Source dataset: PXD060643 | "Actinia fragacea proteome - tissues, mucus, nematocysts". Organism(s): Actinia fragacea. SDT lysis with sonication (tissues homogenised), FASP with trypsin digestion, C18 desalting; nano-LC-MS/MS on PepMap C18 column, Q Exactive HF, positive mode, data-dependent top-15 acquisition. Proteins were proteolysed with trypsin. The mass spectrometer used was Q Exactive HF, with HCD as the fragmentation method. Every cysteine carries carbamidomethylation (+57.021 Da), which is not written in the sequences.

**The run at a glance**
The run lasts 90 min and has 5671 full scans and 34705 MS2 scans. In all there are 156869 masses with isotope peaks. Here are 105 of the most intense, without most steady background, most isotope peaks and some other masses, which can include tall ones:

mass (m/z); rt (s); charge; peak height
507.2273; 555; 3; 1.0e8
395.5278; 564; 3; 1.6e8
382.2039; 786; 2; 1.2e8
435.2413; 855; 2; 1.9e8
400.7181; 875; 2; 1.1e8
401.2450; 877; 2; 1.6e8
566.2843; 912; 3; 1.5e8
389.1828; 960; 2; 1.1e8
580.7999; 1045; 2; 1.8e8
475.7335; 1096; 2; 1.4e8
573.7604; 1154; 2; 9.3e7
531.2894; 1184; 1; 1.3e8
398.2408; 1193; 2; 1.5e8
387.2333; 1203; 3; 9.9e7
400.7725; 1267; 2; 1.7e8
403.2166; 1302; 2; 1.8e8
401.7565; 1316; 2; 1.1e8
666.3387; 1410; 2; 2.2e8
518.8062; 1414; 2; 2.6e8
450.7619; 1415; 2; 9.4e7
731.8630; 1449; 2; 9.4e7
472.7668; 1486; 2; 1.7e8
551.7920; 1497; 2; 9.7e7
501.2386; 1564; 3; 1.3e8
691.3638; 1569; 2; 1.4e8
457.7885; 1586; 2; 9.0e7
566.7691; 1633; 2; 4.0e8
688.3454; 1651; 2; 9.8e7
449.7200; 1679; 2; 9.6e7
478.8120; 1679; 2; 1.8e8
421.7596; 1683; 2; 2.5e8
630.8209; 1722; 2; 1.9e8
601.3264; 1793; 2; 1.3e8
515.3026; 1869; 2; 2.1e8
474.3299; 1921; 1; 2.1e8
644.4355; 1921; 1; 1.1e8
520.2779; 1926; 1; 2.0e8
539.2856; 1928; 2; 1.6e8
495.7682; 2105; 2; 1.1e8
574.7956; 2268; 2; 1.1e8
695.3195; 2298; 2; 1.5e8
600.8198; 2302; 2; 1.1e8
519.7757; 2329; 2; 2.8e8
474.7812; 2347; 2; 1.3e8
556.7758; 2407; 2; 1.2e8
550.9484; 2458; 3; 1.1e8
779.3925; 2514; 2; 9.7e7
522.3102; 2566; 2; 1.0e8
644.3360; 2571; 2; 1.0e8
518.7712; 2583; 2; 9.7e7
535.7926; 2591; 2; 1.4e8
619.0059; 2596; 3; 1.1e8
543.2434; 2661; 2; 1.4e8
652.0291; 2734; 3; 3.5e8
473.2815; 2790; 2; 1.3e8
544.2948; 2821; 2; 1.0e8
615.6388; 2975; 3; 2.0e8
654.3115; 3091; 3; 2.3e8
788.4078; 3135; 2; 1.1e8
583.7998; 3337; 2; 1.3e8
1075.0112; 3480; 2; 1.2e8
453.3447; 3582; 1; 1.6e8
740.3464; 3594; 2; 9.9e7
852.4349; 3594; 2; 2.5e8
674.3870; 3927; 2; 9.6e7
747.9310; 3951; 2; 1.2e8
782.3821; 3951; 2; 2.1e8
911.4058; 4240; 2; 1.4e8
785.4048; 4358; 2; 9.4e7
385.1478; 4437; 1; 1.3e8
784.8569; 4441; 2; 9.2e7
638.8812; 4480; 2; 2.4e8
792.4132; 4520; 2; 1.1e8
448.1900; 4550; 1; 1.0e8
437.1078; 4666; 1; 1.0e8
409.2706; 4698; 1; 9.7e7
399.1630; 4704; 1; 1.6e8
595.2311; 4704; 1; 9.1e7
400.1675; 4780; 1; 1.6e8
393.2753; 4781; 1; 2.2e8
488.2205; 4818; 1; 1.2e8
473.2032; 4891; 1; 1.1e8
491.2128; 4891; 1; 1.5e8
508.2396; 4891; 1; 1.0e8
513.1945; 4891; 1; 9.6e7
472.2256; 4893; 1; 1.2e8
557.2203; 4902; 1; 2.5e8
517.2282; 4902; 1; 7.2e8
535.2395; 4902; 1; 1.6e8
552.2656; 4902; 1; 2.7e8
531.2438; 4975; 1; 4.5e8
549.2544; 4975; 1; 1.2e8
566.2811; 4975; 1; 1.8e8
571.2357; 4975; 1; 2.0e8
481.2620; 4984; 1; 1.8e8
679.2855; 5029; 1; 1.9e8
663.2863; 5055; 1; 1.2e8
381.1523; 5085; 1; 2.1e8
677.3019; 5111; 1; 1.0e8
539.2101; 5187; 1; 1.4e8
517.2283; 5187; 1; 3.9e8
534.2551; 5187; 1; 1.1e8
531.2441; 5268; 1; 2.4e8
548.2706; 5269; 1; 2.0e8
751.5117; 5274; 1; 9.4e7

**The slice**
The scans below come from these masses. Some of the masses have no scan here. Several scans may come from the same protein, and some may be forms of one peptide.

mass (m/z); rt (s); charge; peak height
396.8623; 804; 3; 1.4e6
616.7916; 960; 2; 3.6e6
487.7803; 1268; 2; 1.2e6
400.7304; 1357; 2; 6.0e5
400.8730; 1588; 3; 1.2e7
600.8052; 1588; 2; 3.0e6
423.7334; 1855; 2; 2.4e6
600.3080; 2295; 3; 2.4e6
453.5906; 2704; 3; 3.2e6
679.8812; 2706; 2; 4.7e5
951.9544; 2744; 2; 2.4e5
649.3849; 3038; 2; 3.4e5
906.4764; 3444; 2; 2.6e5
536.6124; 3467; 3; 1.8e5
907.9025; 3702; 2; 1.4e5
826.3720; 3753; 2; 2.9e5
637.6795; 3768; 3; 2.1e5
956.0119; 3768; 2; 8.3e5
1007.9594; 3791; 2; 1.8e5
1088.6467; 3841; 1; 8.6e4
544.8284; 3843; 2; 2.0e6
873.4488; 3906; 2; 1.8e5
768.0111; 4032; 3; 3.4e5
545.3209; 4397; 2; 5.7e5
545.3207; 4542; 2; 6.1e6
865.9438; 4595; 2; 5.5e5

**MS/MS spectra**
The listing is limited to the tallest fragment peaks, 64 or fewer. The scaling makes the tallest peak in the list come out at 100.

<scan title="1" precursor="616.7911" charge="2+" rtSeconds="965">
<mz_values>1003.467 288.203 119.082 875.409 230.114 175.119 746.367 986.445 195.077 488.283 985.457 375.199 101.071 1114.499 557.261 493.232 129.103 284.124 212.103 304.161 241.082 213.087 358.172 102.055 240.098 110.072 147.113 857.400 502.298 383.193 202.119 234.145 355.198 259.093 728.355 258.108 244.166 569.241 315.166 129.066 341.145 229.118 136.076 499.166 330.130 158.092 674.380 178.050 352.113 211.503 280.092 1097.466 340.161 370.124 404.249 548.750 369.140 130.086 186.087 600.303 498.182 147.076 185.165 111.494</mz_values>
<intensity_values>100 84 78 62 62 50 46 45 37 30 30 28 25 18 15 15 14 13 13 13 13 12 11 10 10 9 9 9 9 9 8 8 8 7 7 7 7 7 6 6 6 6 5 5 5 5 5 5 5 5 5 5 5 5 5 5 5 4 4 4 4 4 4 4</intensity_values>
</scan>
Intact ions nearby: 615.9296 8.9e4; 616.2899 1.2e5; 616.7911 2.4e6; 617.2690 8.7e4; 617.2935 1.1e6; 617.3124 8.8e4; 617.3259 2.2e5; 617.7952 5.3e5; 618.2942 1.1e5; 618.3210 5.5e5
Marked peaks: 101.071 = immonium Q | 102.055 = immonium E | 158.092 = y1-NH3 | 175.119 = y1 | 202.119 = a2 | 212.103 = b2-H2O | 213.087 = b2-NH3 | 230.114 = b2 | 240.098 = int. QE-H2O | 241.082 = int. EE-H2O | 258.108 = int. QE | 259.093 = int. EE | 304.161 = y2 | 340.161 = b3-H2O | 341.145 = b3-NH3 | 358.172 = b3 | 375.199 = y3 | 488.283 = y4 | 493.232 = y8-H2O++ | 557.261 = y9-H2O++ | 600.303 = y5-NH3 | 728.355 = y6-H2O | 746.367 = y6 | 857.400 = y7-H2O | 875.409 = y7 | 985.457 = y8-H2O | 986.445 = y8-NH3 | 1003.467 = y8 | 1114.499 = y9-NH3
ID: TQQEEELAER - very strong
Source protein: Uncharacterized protein LOC116304714 (LOC116304714, A0A6P8ITV1, Actinia tenebrosa)

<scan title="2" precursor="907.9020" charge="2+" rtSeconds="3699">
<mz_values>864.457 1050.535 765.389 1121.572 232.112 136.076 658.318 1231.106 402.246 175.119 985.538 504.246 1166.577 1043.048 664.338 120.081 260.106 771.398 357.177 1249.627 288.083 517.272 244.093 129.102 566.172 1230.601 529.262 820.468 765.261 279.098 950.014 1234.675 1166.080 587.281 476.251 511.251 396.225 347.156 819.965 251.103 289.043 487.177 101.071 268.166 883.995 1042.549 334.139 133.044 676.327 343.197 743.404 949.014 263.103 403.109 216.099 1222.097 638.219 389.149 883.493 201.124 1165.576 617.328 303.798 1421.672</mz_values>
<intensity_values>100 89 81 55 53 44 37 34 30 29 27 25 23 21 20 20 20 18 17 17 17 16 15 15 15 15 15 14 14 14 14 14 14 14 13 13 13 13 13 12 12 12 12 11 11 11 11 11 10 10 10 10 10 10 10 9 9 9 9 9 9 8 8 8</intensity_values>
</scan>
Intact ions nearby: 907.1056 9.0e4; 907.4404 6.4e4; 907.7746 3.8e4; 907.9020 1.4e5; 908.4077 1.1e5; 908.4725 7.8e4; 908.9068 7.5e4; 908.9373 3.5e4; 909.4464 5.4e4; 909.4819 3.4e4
Marked peaks: 101.071 = immonium Q | 120.081 = immonium F | 136.076 = immonium Y | 175.119 = y1 | 201.124 = int. VT | 216.099 = int. DQ-CO | 244.093 = int. DQ | 251.103 = a2 | 263.103 = int. FD | 279.098 = b2 | 288.083 = int. DDG | 402.246 = y3 | 403.109 = int. DDGD | 517.272 = y4 | 566.172 = b5 | 664.338 = y5 | 765.261 = b7 | 765.389 = y6 | 864.457 = y7 | 1050.535 = y8 | 1121.572 = y9 | 1249.627 = y10 | 1421.672 = y12
ID: YDDGDQAWVTFDQVR - very strong
Source protein: Uncharacterized protein LOC116303199 (LOC116303199, A0A6P8IQL5, Actinia tenebrosa)

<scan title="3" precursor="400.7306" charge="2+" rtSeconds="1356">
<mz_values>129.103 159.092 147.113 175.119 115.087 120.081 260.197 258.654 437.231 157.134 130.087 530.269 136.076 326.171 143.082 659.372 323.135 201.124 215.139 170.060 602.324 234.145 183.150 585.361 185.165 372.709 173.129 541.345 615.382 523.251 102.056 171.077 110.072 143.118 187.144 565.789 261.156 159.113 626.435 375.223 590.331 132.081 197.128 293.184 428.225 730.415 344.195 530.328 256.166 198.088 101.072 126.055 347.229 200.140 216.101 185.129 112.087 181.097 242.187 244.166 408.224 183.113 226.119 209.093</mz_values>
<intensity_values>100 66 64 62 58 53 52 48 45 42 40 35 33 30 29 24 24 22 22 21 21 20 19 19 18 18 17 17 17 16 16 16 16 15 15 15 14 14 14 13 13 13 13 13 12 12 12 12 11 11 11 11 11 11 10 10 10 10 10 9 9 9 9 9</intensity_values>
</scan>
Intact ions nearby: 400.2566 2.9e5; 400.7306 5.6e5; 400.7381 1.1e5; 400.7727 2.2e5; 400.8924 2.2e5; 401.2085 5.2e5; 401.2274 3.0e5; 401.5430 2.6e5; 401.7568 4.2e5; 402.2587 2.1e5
Marked peaks: 101.072 = a1 | 129.103 = y1-H2O | 130.087 = y1-NH3 | 147.113 = y1 | 198.088 = b2-H2O | 216.101 = b2 | 242.187 = y2-H2O | 260.197 = y2 | 293.184 = y5++ | 375.223 = y3 | 408.224 = b4-H2O | 523.251 = b5-H2O | 585.361 = y5
ID: QSPIDIK - weak
Source protein: Carbonic anhydrase (LOC116299355, A0A6P8I9F7, Actinia tenebrosa), if the peptide is right

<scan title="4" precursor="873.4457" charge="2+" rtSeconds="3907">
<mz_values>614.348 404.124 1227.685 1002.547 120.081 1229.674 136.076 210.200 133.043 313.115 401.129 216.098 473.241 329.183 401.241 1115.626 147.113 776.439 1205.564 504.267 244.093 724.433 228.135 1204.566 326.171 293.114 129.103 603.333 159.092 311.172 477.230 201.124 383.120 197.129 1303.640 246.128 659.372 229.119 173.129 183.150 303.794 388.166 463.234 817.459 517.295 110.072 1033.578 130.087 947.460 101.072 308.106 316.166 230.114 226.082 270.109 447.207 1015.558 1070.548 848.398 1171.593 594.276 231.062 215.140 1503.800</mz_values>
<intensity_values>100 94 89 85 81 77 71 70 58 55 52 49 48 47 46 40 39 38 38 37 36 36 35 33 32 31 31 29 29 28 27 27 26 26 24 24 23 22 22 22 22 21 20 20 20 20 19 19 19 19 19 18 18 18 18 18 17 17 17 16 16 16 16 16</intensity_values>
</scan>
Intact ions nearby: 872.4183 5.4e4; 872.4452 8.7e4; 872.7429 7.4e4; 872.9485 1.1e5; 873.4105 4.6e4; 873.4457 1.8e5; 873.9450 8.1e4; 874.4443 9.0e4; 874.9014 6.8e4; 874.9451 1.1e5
Marked peaks: 101.072 = immonium Q | 129.103 = y1-H2O | 130.087 = y1-NH3 | 133.043 = immonium C(cam) | 147.113 = y1 | 216.098 = a2 | 226.082 = b2-H2O | 244.093 = b2 | 388.166 = int. CLN | 404.124 = b3 | 504.267 = y4 | 603.333 = y5 | 817.459 = y7 | 1002.547 = y9 | 1115.626 = y10 | 1229.674 = y11
ID: NECLNLGQTIVDLEK - very strong
Source protein: Autophagy-related protein 16-1-like (LOC116291717, A0A6P8HQ68, Actinia tenebrosa)

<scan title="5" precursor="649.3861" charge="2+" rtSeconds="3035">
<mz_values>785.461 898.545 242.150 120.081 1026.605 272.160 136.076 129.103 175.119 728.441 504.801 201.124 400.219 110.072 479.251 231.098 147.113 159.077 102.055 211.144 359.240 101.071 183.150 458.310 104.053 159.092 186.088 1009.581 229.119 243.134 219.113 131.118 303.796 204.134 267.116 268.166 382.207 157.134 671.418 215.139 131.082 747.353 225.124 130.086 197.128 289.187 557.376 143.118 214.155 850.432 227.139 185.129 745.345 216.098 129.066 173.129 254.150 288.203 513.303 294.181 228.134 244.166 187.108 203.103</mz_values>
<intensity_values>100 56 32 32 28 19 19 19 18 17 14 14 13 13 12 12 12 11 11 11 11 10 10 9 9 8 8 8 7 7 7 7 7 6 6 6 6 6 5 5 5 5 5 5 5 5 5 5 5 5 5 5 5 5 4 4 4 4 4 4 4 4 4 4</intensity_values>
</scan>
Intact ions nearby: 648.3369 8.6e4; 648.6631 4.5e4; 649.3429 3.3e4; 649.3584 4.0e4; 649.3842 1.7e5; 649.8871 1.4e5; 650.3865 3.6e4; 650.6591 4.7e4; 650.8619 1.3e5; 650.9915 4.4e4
Marked peaks: 101.071 = immonium Q | 131.082 = a2 | 157.134 = int. AI-CO | 159.077 = b2 | 175.119 = y1 | 185.129 = int. AI | 214.155 = int. IQ-CO | 228.134 = int. LGG | 242.150 = int. IQ | 244.166 = a3 | 254.150 = b3-H2O | 272.160 = b3 | 288.203 = y2 | 359.240 = y3 | 382.207 = b4-H2O | 400.219 = b4 | 458.310 = y4 | 513.303 = b5 | 557.376 = y5 | 671.418 = y6 | 728.441 = y7 | 785.461 = y8 | 898.545 = y9 | 1009.581 = y10-NH3 | 1026.605 = y10
ID: SAIQLGGNVVALR - very strong
Source protein: Uncharacterized protein LOC116303199 (LOC116303199, A0A6P8IQL5, Actinia tenebrosa)

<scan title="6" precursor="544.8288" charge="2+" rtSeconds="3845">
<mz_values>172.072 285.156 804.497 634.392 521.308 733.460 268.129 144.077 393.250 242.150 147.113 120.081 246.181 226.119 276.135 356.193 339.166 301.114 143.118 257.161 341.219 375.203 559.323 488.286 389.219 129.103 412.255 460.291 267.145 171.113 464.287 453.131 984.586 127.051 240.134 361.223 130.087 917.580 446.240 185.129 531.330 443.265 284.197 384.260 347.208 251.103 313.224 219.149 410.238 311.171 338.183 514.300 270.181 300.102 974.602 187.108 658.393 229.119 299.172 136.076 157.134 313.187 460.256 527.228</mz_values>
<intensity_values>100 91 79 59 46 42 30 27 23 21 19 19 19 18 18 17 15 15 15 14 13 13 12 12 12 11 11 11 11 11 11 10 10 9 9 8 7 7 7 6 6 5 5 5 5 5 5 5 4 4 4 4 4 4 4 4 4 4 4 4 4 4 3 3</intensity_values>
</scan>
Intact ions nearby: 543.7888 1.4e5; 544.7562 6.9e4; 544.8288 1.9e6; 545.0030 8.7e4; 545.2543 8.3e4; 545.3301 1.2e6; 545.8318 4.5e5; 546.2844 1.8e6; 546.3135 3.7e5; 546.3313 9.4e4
Marked peaks: 120.081 = immonium F | 129.103 = y1-H2O | 130.087 = y1-NH3 | 143.118 = int. GL-CO | 144.077 = a2 | 147.113 = y1 | 157.134 = int. LA-CO | 171.113 = int. GL | 172.072 = b2 | 185.129 = int. LA | 242.150 = int. GLA | 246.181 = y2 | 257.161 = a3 | 267.145 = b3-H2O | 268.129 = b3-NH3 | 270.181 = int. VLG | 276.135 = int. GAF | 284.197 = int. LAV | 285.156 = b3 | 338.183 = b4-H2O | 339.166 = b4-NH3 | 341.219 = int. GLAV | 356.193 = b4 | 375.203 = int. GAFV | 389.219 = int. LGAF | 393.250 = y3 | 464.287 = y4 | 521.308 = y5 | 634.392 = y6 | 733.460 = y7 | 804.497 = y8 | 917.580 = y9 | 974.602 = y10
ID: NGLAVLGAFVK - very strong
Source protein: Carbonic anhydrase (LOC116299355, A0A6P8I9F7, Actinia tenebrosa)

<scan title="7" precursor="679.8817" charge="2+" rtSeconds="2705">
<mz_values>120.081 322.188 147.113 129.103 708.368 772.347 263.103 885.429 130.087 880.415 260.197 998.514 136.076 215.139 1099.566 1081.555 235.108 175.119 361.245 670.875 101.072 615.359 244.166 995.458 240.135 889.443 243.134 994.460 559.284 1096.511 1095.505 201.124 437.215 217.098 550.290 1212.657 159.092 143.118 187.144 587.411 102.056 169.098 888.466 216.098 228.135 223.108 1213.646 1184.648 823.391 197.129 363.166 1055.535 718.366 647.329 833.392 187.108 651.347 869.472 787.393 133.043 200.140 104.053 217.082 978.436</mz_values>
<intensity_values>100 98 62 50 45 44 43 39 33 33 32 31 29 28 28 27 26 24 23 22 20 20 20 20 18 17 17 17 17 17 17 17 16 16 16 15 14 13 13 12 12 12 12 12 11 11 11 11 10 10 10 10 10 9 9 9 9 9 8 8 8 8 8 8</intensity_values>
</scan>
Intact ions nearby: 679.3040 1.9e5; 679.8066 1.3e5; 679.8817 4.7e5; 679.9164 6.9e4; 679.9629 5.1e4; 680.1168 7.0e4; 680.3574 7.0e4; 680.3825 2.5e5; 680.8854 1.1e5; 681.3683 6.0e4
Marked peaks: 102.056 = a1 | 129.103 = y1-H2O | 130.087 = y1-NH3 | 147.113 = y1 | 215.139 = a2 | 243.134 = b2 | 260.197 = y2 | 361.245 = y3 | 550.290 = b9++ | 587.411 = y5 | 615.359 = y10++ | 670.875 = precursor-H2O++ | 772.347 = b6 | 885.429 = b7 | 998.514 = b8 | 1081.555 = b9-H2O | 1099.566 = b9 | 1184.648 = a10 | 1212.657 = b10
ID: ELREEDILTLK - very strong
Source protein: Uncharacterized protein LOC116304714 (LOC116304714, A0A6P8ITV1, Actinia tenebrosa)

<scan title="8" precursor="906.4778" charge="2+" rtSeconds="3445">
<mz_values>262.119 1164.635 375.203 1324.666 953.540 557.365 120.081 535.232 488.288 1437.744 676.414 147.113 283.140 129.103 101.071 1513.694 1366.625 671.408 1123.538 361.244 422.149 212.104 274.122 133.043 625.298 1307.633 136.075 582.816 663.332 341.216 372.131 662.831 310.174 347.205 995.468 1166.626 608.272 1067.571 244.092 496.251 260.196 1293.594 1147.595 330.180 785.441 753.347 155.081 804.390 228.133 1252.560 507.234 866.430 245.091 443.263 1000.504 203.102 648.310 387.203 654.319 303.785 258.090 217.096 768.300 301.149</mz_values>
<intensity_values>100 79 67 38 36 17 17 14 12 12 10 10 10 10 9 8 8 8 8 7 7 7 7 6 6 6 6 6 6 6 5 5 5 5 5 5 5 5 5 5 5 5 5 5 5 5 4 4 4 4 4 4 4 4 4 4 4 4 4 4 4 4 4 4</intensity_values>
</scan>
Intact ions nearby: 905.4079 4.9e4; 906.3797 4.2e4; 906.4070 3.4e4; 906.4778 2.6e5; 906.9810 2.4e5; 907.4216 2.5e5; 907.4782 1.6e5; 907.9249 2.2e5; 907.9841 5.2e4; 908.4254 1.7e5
Marked peaks: 120.081 = immonium F | 129.103 = y1-H2O | 133.043 = immonium C(cam) | 147.113 = y1 | 212.104 = int. PN | 228.133 = int. NI | 245.091 = b2-NH3 | 258.090 = int. CP | 260.196 = y2 | 262.119 = b2 | 274.122 = int. IC | 283.140 = int. NPA | 341.216 = int. NII | 347.205 = a3 | 361.244 = y3 | 372.131 = int. CPN | 375.203 = b3 | 387.203 = int. IIC | 488.288 = b4 | 557.365 = y5 | 582.816 = y11++ | 648.310 = b5 | 654.319 = y12-NH3++ | 662.831 = y12++ | 663.332 = y12++ isotope | 671.408 = y6 | 785.441 = y7 | 953.540 = y9 | 1067.571 = y10 | 1123.538 = b10-H2O | 1147.595 = y11-NH3 | 1164.635 = y11 | 1307.633 = y12-NH3 | 1324.666 = y12 | 1437.744 = y13
ID: FNIICPNPANNPVTIK - very strong
Source protein: Ephrin-B1-like (LOC116302622, A0A6P8ILX1, Actinia tenebrosa)

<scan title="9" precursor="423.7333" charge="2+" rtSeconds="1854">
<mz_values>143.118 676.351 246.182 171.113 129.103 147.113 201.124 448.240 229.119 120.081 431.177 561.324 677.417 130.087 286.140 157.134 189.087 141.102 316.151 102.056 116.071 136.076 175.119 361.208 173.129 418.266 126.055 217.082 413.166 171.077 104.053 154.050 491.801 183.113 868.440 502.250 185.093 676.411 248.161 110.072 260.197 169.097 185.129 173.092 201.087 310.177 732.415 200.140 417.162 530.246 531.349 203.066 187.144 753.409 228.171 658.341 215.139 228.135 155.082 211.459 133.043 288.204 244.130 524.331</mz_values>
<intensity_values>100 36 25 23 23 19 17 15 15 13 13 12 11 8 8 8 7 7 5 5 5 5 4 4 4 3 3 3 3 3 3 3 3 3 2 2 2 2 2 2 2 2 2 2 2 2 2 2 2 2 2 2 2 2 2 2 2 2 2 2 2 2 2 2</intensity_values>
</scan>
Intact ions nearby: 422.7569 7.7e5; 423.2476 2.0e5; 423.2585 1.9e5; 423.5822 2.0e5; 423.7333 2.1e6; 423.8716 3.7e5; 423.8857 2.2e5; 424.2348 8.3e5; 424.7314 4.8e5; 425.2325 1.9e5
Marked peaks: 129.103 = y1-H2O | 130.087 = y1-NH3 | 143.118 = a2 | 147.113 = y1 | 171.113 = b2 | 173.129 = int. IS-CO | 183.113 = int. IS-H2O | 201.124 = int. IS | 203.066 = int. SD | 228.171 = y2-H2O | 229.119 = int. LD | 246.182 = y2 | 286.140 = b3 | 316.151 = int. DIS | 361.208 = y3 | 431.177 = int. DISD | 448.240 = y4 | 561.324 = y5 | 658.341 = y6-H2O | 676.351 = y6
ID: GLDISDVK - very strong
Source protein: Uncharacterized protein LOC116304714 (LOC116304714, A0A6P8ITV1, Actinia tenebrosa)

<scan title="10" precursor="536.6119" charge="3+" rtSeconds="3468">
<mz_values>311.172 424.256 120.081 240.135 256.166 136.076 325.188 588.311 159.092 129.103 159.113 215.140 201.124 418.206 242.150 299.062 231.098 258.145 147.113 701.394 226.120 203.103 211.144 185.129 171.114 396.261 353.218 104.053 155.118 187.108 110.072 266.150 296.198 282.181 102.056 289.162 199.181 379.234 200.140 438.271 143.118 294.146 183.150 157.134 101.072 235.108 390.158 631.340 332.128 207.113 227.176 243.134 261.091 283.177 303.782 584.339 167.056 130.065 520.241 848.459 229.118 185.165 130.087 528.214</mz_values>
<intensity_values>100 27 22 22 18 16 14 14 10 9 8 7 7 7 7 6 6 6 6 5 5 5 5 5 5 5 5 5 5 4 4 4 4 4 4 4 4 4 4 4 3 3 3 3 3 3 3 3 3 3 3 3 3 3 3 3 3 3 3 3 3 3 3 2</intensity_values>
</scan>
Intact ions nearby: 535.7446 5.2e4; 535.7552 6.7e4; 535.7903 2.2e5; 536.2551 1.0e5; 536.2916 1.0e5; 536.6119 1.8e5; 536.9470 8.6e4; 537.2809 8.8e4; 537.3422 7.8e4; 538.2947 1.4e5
Marked peaks: 101.072 = immonium Q | 102.056 = immonium E | 120.081 = immonium F | 136.076 = immonium Y | 159.113 = a2 | 187.108 = b2 | 240.135 = b3-H2O | 258.145 = b3 | 266.150 = y5++ | 289.162 = y3 | 418.206 = y4 | 588.311 = y6 | 701.394 = y7 | 848.459 = y8
ID: SVANPQYFLGIEGGR - very strong
Source protein: Uncharacterized protein LOC116303199 (LOC116303199, A0A6P8IQL5, Actinia tenebrosa)

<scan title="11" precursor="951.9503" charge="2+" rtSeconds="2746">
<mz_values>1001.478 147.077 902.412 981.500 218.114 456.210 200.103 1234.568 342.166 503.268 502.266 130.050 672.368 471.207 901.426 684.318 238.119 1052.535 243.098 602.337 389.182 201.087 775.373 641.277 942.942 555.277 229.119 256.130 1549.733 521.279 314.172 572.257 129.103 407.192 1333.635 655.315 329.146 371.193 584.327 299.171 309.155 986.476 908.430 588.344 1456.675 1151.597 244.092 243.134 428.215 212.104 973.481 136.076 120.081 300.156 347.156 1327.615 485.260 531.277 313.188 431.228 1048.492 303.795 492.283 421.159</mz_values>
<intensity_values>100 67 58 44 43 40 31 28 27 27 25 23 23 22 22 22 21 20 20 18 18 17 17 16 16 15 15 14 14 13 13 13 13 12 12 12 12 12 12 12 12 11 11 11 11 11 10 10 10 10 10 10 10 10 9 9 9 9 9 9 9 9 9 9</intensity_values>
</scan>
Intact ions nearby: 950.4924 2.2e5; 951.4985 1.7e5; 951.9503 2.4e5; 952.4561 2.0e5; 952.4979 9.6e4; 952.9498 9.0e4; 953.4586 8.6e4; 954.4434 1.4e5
Marked peaks: 120.081 = immonium F | 136.076 = immonium Y | 212.104 = b2-H2O | 942.942 = precursor-H2O++ | 981.500 = y9 | 1052.535 = y10 | 1151.597 = y11
ID: QTGFTGCVATSGPISTYR - weak
Source protein: Uncharacterized protein LOC116300143 (LOC116300143, A0A6P8IEV0, Actinia tenebrosa), if the peptide is right

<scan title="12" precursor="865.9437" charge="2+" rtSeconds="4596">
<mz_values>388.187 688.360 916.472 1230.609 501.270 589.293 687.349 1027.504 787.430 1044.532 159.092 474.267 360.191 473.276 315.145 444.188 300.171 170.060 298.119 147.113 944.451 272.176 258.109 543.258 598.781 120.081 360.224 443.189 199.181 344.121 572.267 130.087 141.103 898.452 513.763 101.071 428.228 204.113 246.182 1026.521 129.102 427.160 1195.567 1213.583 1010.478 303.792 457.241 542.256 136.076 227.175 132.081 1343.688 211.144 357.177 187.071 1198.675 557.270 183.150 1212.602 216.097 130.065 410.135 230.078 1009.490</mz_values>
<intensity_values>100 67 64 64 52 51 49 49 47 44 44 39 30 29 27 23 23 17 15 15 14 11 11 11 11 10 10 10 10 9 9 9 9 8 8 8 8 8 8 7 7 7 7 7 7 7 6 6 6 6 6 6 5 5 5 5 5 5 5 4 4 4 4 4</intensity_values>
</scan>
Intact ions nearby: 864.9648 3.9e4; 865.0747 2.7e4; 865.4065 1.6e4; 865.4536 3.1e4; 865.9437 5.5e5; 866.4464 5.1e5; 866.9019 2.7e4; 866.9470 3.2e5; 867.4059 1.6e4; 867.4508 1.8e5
Marked peaks: 101.071 = immonium Q | 129.102 = y1-H2O | 130.087 = y1-NH3 | 136.076 = immonium Y | 147.113 = y1 | 159.092 = immonium W | 199.181 = int. II-CO | 227.175 = int. II | 230.078 = int. DN | 246.182 = y2 | 258.109 = int. QE | 272.176 = int. IW-CO | 300.171 = int. IW | 315.145 = int. WQ | 344.121 = int. DNN | 357.177 = int. QEV | 360.191 = a3 | 360.224 = y3 | 388.187 = b3 | 428.228 = int. IWQ | 443.189 = int. VDNN | 444.188 = int. WQE | 457.241 = y4-NH3 | 473.276 = a4 | 474.267 = y4 | 501.270 = b4 | 513.763 = y9-H2O++ | 543.258 = int. WQEV | 557.270 = int. IWQE | 572.267 = y5-NH3 | 589.293 = y5 | 687.349 = b5 | 688.360 = y6 | 787.430 = y7 | 916.472 = y8 | 944.451 = b7 | 1026.521 = y9-H2O | 1027.504 = y9-NH3 | 1044.532 = y9 | 1212.602 = y10-H2O | 1213.583 = y10-NH3 | 1230.609 = y10 | 1343.688 = y11
ID: (-17.03)-QYIIWQEVVDNNVK - very strong
Source protein: Beta-hexosaminidase (LOC116287940, A0A6P8HD84, Actinia tenebrosa)

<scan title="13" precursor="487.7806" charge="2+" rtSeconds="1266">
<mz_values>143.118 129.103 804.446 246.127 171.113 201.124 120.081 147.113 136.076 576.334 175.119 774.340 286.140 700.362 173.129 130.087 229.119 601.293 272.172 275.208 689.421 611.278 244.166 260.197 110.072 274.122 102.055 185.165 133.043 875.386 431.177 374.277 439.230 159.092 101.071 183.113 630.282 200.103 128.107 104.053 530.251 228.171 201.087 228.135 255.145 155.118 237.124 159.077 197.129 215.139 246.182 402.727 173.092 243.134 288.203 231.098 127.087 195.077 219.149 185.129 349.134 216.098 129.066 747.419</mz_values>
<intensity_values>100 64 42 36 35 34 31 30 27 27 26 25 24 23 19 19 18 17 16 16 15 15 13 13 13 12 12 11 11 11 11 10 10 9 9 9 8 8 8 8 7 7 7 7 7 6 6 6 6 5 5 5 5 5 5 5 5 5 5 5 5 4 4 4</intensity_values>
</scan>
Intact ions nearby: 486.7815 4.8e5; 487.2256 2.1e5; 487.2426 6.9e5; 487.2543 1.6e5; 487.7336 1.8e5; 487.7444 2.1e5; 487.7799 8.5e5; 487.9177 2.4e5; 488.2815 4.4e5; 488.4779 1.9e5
Against scan 9, this peptide measures about 128.09 Da heavier. The peaks in common include scan 9's b2, b3 and y1. Shifted by that mass: scan 9's y2 to 374.277 (y3 here), y4 to 576.334 (y5 here), y5 to 689.421 (y6 here), y6 to 804.446 (y7 here).
Marked peaks: 129.103 = y1-H2O | 130.087 = y1-NH3 | 143.118 = a2 | 147.113 = y1 | 171.113 = b2 | 275.208 = y2 | 286.140 = b3 | 374.277 = y3 | 402.727 = y7++ | 431.177 = int. DISD | 576.334 = y5 | 689.421 = y6 | 804.446 = y7
ID: GLDISDVKK - very strong
Source protein: Uncharacterized protein LOC116304714 (LOC116304714, A0A6P8ITV1, Actinia tenebrosa)

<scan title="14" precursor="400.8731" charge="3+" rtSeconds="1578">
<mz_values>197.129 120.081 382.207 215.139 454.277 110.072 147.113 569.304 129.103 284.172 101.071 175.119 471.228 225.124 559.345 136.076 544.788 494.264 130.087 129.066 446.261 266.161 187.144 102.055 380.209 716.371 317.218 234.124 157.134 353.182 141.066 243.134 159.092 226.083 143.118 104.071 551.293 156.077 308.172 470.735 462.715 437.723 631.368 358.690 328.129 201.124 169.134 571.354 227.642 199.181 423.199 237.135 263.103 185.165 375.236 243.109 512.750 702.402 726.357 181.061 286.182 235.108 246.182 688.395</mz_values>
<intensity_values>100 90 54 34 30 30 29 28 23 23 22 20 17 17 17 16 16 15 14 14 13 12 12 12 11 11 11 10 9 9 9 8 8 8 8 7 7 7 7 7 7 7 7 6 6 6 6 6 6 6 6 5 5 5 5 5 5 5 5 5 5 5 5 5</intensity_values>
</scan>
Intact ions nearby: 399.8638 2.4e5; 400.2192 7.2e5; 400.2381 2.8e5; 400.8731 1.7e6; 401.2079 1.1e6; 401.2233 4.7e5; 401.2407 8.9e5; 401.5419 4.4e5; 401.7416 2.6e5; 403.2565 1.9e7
Marked peaks: 101.071 = immonium Q | 102.055 = a1 | 110.072 = immonium H | 120.081 = immonium F | 129.103 = y1-H2O | 130.087 = y1-NH3 | 147.113 = y1 | 215.139 = a2 | 225.124 = b2-H2O | 227.642 = y4++ | 235.108 = int. FD-CO | 243.109 = int. QN | 243.134 = b2 | 263.103 = int. FD | 266.161 = y2-H2O | 284.172 = y2 | 308.172 = int. GLH | 353.182 = b3-H2O | 358.690 = y6++ | 423.199 = int. DGLH | 454.277 = y4 | 470.735 = y8-H2O++ | 471.228 = y8-NH3++ | 551.293 = y5-H2O | 569.304 = y5 | 716.371 = y6
ID: ELQNFDGLHK - very strong
Source protein: Uncharacterized protein LOC116300143 (LOC116300143, A0A6P8IEV0, Actinia tenebrosa)

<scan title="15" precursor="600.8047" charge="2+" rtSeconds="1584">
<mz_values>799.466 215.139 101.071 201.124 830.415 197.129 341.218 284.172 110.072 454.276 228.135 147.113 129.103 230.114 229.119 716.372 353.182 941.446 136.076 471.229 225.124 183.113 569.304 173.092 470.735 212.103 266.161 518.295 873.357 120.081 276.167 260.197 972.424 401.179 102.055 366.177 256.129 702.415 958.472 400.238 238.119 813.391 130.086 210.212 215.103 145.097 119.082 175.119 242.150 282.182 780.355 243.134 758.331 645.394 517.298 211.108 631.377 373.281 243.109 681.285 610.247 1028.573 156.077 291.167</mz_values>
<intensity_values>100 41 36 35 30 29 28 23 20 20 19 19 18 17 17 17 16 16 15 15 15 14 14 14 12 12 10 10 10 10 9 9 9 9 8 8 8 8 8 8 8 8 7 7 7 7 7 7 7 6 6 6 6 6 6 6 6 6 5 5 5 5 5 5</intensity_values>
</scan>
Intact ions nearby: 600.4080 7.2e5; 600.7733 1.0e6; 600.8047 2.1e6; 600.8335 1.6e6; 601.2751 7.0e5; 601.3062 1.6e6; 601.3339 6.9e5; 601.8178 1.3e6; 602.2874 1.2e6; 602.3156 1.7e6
The same neutral mass as scan 14, at another charge and at about the same time. Shared peaks include scan 14's b2, y1, y2, y4, y5 and y6.
Marked peaks: 101.071 = immonium Q | 102.055 = a1 | 110.072 = immonium H | 120.081 = immonium F | 129.103 = y1-H2O | 130.086 = y1-NH3 | 147.113 = y1 | 215.139 = a2 | 225.124 = b2-H2O | 243.134 = b2 | 266.161 = y2-H2O | 284.172 = y2 | 353.182 = b3-H2O | 454.276 = y4 | 470.735 = y8-H2O++ | 471.229 = y8-NH3++ | 569.304 = y5 | 716.372 = y6 | 813.391 = y7-NH3 | 830.415 = y7 | 941.446 = y8-NH3 | 958.472 = y8
ID: ELQNFDGLHK - very strong
Source protein: Uncharacterized protein LOC116300143 (LOC116300143, A0A6P8IEV0, Actinia tenebrosa)

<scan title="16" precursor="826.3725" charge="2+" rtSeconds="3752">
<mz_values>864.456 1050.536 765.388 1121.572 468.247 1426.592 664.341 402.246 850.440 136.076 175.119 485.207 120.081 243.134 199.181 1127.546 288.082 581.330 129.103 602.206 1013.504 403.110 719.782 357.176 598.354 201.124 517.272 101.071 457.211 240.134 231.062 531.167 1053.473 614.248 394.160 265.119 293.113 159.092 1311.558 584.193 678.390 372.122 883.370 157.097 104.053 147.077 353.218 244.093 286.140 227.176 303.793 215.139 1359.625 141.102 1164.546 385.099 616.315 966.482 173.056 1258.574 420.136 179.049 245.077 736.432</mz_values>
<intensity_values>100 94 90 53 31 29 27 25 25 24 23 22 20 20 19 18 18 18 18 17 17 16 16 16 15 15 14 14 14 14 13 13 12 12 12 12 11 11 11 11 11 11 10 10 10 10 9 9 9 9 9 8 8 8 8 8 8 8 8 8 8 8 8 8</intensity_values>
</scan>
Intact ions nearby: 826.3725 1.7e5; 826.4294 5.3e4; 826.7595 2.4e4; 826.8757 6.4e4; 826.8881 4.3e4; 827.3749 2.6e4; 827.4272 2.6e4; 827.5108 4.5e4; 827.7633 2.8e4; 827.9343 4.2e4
Relative to scan 2, the neutral mass is about 163.06 Da lighter. The peaks in common include scan 2's y1, y3, y4, y5, y6, y7, y8 and y9. Shifted by that mass: that scan's b5 to 403.110 (b4 here), b7 to 602.206 (b6 here).
Marked peaks: 101.071 = immonium Q | 120.081 = immonium F | 159.092 = immonium W | 173.056 = int. DG | 175.119 = y1 | 201.124 = int. VT | 231.062 = b2 | 244.093 = int. DQ | 288.082 = b3 | 385.099 = b4-H2O | 402.246 = y3 | 403.110 = b4 | 517.272 = y4 | 531.167 = b5 | 584.193 = b6-H2O | 602.206 = b6 | 616.315 = y10-H2O++ | 664.341 = y5 | 765.388 = y6 | 864.456 = y7 | 1050.536 = y8 | 1121.572 = y9
ID: DDGDQAWVTFDQVR - very strong
Source protein: Uncharacterized protein LOC116303199 (LOC116303199, A0A6P8IQL5, Actinia tenebrosa)

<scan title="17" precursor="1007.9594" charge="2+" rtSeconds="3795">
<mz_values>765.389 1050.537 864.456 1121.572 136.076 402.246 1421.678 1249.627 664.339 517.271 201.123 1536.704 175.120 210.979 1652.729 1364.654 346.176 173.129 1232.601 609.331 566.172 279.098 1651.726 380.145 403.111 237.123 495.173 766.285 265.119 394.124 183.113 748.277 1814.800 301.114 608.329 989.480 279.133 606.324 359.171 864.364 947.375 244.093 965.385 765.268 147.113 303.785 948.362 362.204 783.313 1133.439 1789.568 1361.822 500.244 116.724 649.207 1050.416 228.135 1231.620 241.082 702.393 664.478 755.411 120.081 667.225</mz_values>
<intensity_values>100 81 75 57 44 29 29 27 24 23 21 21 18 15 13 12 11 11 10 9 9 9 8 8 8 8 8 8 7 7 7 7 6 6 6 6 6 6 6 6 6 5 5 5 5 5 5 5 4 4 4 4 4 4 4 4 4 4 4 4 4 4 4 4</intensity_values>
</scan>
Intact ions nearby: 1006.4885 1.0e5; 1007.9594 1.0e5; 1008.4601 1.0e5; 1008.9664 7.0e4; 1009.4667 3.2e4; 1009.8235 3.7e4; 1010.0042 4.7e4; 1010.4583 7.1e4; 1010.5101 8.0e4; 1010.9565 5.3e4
Compared with scan 2, the neutral mass is about 200.11 Da heavier. Shared peaks include that scan's y4, y5, y6, y7, y8, y9, y10 and y12. Moved by the same mass: that scan's b5 to 766.285 (b7 here), b7 to 965.385 (b9 here).
Marked peaks: 120.081 = immonium F | 136.076 = immonium Y | 173.129 = a2 | 175.120 = y1 | 183.113 = b2-H2O | 201.123 = b2 | 228.135 = int. QV | 237.123 = int. TY-CO | 244.093 = int. DQ | 265.119 = int. TY | 279.098 = int. YD | 301.114 = int. GDQ | 346.176 = b3-H2O | 380.145 = int. TYD | 394.124 = int. YDD | 402.246 = y3 | 403.111 = int. DDGD | 495.173 = int. TYDD | 500.244 = y4-NH3 | 517.271 = y4 | 664.339 = y5 | 748.277 = b7-H2O | 765.389 = y6 | 766.285 = b7 | 864.456 = y7 | 947.375 = b9-H2O | 948.362 = b9-NH3 | 965.385 = b9 | 1050.537 = y8 | 1121.572 = y9 | 1133.439 = b10-H2O | 1231.620 = y10-H2O | 1232.601 = y10-NH3 | 1249.627 = y10 | 1364.654 = y11 | 1421.678 = y12 | 1536.704 = y13 | 1651.726 = y14 | 1652.729 = y14 isotope | 1814.800 = y15
ID: VTYDDGDQAWVTFDQVR - very strong
Source protein: Uncharacterized protein LOC116303199 (LOC116303199, A0A6P8IQL5, Actinia tenebrosa)

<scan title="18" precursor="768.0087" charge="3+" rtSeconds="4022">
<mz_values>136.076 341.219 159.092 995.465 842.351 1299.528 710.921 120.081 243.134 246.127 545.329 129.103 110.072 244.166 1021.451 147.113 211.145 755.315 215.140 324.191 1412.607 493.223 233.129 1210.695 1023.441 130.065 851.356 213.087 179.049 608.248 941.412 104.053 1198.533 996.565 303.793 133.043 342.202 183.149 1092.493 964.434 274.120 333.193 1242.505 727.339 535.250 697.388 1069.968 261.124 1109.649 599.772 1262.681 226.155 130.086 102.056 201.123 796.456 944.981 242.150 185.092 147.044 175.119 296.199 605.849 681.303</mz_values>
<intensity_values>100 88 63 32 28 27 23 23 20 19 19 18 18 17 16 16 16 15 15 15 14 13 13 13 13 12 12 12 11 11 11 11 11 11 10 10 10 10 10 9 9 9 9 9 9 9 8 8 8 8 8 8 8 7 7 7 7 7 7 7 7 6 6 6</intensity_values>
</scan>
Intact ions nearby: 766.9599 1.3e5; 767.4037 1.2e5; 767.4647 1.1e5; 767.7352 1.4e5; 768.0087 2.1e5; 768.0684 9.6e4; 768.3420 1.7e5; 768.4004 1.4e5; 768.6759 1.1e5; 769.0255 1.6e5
Marked peaks: 102.056 = immonium E | 110.072 = immonium H | 120.081 = immonium F | 129.103 = y1-H2O | 130.086 = y1-NH3 | 133.043 = immonium C(cam) | 136.076 = immonium Y | 147.113 = y1 | 159.092 = immonium W | 185.092 = int. PD-CO | 213.087 = int. PD | 233.129 = a2 | 261.124 = b2 | 333.193 = y2 | 493.223 = y3 | 608.248 = y4 | 681.303 = b12++ | 727.339 = int. PDTYLH | 755.315 = y5 | 842.351 = y6 | 941.412 = y7 | 1021.451 = y17++ | 1069.968 = y18++ | 1242.505 = y10 | 1299.528 = y11 | 1412.607 = y12
ID: YPDTYLHLGGDEVSFDCWK - very strong
Source protein: Beta-hexosaminidase (LOC116287940, A0A6P8HD84, Actinia tenebrosa)

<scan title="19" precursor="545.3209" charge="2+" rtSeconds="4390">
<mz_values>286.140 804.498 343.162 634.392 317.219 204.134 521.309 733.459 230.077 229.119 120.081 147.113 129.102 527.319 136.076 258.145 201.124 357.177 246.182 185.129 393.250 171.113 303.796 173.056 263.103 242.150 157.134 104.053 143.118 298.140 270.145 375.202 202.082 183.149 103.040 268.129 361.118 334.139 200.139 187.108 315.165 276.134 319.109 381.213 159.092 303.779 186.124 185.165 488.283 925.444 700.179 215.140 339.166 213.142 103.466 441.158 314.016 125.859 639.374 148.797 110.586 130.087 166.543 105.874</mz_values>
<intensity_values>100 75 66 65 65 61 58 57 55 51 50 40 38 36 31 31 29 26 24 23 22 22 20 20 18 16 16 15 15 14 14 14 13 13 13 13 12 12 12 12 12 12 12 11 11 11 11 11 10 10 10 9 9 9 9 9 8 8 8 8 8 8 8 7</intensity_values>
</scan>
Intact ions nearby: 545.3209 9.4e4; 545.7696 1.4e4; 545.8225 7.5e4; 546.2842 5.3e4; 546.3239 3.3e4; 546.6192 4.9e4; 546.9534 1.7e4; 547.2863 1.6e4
Against scan 6, the neutral mass is about 0.98 Da heavier. The peaks in common include that scan's y1, y2, y3, y5, y6, y7 and y8. Shifted by that mass: scan 6's b2 to 173.056, b3 to 286.140, b4 to 357.177.
Marked peaks: 120.081 = immonium F | 129.102 = y1-H2O | 130.087 = y1-NH3 | 147.113 = y1 | 173.056 = b2 | 242.150 = int. GLA | 246.182 = y2 | 258.145 = a3 | 268.129 = b3-H2O | 276.134 = int. GAF | 286.140 = b3 | 339.166 = b4-H2O | 357.177 = b4 | 375.202 = int. GAFV | 393.250 = y3 | 521.309 = y5 | 634.392 = y6 | 733.459 = y7 | 804.498 = y8
ID: N(+0.98)GLAVLGAFVK - very strong
Source protein: Carbonic anhydrase (LOC116299355, A0A6P8I9F7, Actinia tenebrosa)

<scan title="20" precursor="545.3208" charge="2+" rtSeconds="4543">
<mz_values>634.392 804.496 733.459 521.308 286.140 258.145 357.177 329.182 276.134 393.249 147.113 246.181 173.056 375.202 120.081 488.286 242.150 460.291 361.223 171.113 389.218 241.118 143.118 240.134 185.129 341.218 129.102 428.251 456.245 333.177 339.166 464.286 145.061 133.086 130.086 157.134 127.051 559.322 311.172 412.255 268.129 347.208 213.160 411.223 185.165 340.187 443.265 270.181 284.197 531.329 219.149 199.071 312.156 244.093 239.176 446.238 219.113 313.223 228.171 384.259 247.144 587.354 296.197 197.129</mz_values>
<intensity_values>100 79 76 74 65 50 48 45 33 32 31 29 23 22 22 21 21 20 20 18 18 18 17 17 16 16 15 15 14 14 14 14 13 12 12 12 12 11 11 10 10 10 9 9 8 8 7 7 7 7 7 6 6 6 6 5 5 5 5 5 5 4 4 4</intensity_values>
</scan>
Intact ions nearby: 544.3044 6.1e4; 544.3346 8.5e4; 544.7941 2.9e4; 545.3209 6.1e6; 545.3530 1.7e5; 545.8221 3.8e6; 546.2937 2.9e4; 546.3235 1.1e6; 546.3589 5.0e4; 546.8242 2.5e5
Same precursor as scan 19, but 3 min later. Shared peaks include scan 19's b4, y1, y2, y3, y5, y6, y7 and y8.
Marked peaks: 120.081 = immonium F | 129.102 = y1-H2O | 130.086 = y1-NH3 | 143.118 = int. GL-CO | 145.061 = a2 | 147.113 = y1 | 157.134 = int. LA-CO | 171.113 = int. GL | 173.056 = b2 | 185.129 = int. LA | 185.165 = int. VL-CO | 213.160 = int. VL | 219.113 = int. AF | 219.149 = int. FV-CO | 228.171 = y2-H2O | 242.150 = int. GLA | 246.181 = y2 | 247.144 = int. FV | 258.145 = a3 | 268.129 = b3-H2O | 270.181 = int. VLG | 276.134 = int. GAF | 284.197 = int. LAV | 286.140 = b3 | 329.182 = a4 | 339.166 = b4-H2O | 341.218 = int. GLAV | 357.177 = b4 | 375.202 = int. GAFV | 389.218 = int. LGAF | 393.249 = y3 | 428.251 = a5 | 456.245 = b5 | 464.286 = y4 | 521.308 = y5 | 634.392 = y6 | 733.459 = y7 | 804.496 = y8
ID: N(+0.98)GLAVLGAFVK - very strong
Source protein: Carbonic anhydrase (LOC116299355, A0A6P8I9F7, Actinia tenebrosa)

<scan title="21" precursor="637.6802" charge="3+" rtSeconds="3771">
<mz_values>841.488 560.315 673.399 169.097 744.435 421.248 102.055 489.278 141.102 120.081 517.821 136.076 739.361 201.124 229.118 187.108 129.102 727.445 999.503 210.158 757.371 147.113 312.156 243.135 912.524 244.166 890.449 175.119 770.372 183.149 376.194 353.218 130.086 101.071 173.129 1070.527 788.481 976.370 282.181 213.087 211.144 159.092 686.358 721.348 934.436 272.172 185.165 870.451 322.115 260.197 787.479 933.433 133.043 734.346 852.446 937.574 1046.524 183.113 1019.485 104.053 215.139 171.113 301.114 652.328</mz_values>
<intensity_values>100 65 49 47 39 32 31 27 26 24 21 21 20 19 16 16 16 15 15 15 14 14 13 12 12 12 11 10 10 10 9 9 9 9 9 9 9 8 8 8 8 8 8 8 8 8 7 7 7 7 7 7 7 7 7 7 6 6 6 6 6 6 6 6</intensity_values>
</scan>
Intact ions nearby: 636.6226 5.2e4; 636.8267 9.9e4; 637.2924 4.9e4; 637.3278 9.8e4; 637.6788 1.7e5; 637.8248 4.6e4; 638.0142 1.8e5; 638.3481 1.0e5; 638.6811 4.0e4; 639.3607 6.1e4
Marked peaks: 102.055 = immonium E | 141.102 = int. AP-CO | 169.097 = int. AP | 173.129 = int. SL-CO | 175.119 = y1 | 183.113 = int. SL-H2O | 183.149 = a2 | 187.108 = int. VS | 201.124 = int. SL | 211.144 = b2 | 213.087 = int. PD | 215.139 = int. LE-CO | 243.135 = int. LE | 282.181 = int. PAI | 312.156 = int. PDV | 353.218 = int. APAI | 376.194 = y3 | 421.248 = y8++ | 489.278 = y4 | 560.315 = y5 | 652.328 = b7-H2O | 673.399 = y6 | 739.361 = b8-H2O | 744.435 = y7 | 757.371 = b8 | 841.488 = y8 | 852.446 = b9-H2O | 870.451 = b9 | 912.524 = y9 | 999.503 = b10 | 1070.527 = b11
ID: LPDVSASSLEAPAIAINSR - very strong
Source protein: Uncharacterized protein LOC116303199 (LOC116303199, A0A6P8IQL5, Actinia tenebrosa)

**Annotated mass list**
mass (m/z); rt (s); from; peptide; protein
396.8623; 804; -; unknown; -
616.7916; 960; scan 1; TQQEEELAER; Uncharacterized protein LOC116304714 (A0A6P8ITV1)
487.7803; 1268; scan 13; GLDISDVKK; Uncharacterized protein LOC116304714 (A0A6P8ITV1)
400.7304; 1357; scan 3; QSPIDIK (uncertain); Carbonic anhydrase (A0A6P8I9F7), if the peptide is right
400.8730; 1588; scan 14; ELQNFDGLHK; Uncharacterized protein LOC116300143 (A0A6P8IEV0)
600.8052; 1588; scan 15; ELQNFDGLHK; Uncharacterized protein LOC116300143 (A0A6P8IEV0)
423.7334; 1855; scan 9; GLDISDVK; Uncharacterized protein LOC116304714 (A0A6P8ITV1)
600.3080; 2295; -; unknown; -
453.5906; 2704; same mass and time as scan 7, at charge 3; ELREEDILTLK; Uncharacterized protein LOC116304714 (A0A6P8ITV1)
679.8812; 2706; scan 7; ELREEDILTLK; Uncharacterized protein LOC116304714 (A0A6P8ITV1)
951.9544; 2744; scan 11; QTGFTGCVATSGPISTYR (uncertain); Uncharacterized protein LOC116300143 (A0A6P8IEV0), if the peptide is right
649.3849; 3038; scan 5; SAIQLGGNVVALR; Uncharacterized protein LOC116303199 (A0A6P8IQL5)
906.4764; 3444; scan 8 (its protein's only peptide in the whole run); FNIICPNPANNPVTIK; Ephrin-B1-like (A0A6P8ILX1) (rests on one peptide)
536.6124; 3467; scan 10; SVANPQYFLGIEGGR; Uncharacterized protein LOC116303199 (A0A6P8IQL5)
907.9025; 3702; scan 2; YDDGDQAWVTFDQVR; Uncharacterized protein LOC116303199 (A0A6P8IQL5)
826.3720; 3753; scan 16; DDGDQAWVTFDQVR; Uncharacterized protein LOC116303199 (A0A6P8IQL5)
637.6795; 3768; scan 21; LPDVSASSLEAPAIAINSR; Uncharacterized protein LOC116303199 (A0A6P8IQL5)
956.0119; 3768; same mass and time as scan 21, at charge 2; LPDVSASSLEAPAIAINSR; Uncharacterized protein LOC116303199 (A0A6P8IQL5)
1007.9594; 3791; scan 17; VTYDDGDQAWVTFDQVR; Uncharacterized protein LOC116303199 (A0A6P8IQL5)
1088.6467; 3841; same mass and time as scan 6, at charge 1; NGLAVLGAFVK; Carbonic anhydrase (A0A6P8I9F7)
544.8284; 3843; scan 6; NGLAVLGAFVK; Carbonic anhydrase (A0A6P8I9F7)
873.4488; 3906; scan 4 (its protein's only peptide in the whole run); NECLNLGQTIVDLEK; Autophagy-related protein 16-1-like (A0A6P8HQ68) (rests on one peptide)
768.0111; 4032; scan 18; YPDTYLHLGGDEVSFDCWK; Beta-hexosaminidase (A0A6P8HD84)
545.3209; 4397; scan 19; N(+0.98)GLAVLGAFVK; Carbonic anhydrase (A0A6P8I9F7)
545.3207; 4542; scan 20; N(+0.98)GLAVLGAFVK; Carbonic anhydrase (A0A6P8I9F7)
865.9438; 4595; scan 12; (-17.03)-QYIIWQEVVDNNVK; Beta-hexosaminidase (A0A6P8HD84)

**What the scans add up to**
- Scans 1, 7, 9 and 13: 4 peptides of Uncharacterized protein LOC116304714 (LOC116304714, A0A6P8ITV1, Actinia tenebrosa). These scans cover residues 66-75, 122-130 and 408-418 of its 453 residues.
- Scans 2, 5, 10, 16, 17 and 21: 6 peptides of Uncharacterized protein LOC116303199 (LOC116303199, A0A6P8IQL5, Actinia tenebrosa). These scans cover residues 162-180, 387-403 and 534-561 of its 734 residues.
- Scans 12 and 18: 2 peptides of Beta-hexosaminidase (LOC116287940, A0A6P8HD84, Actinia tenebrosa). These scans cover residues 331-349 and 388-401 of its 547 residues.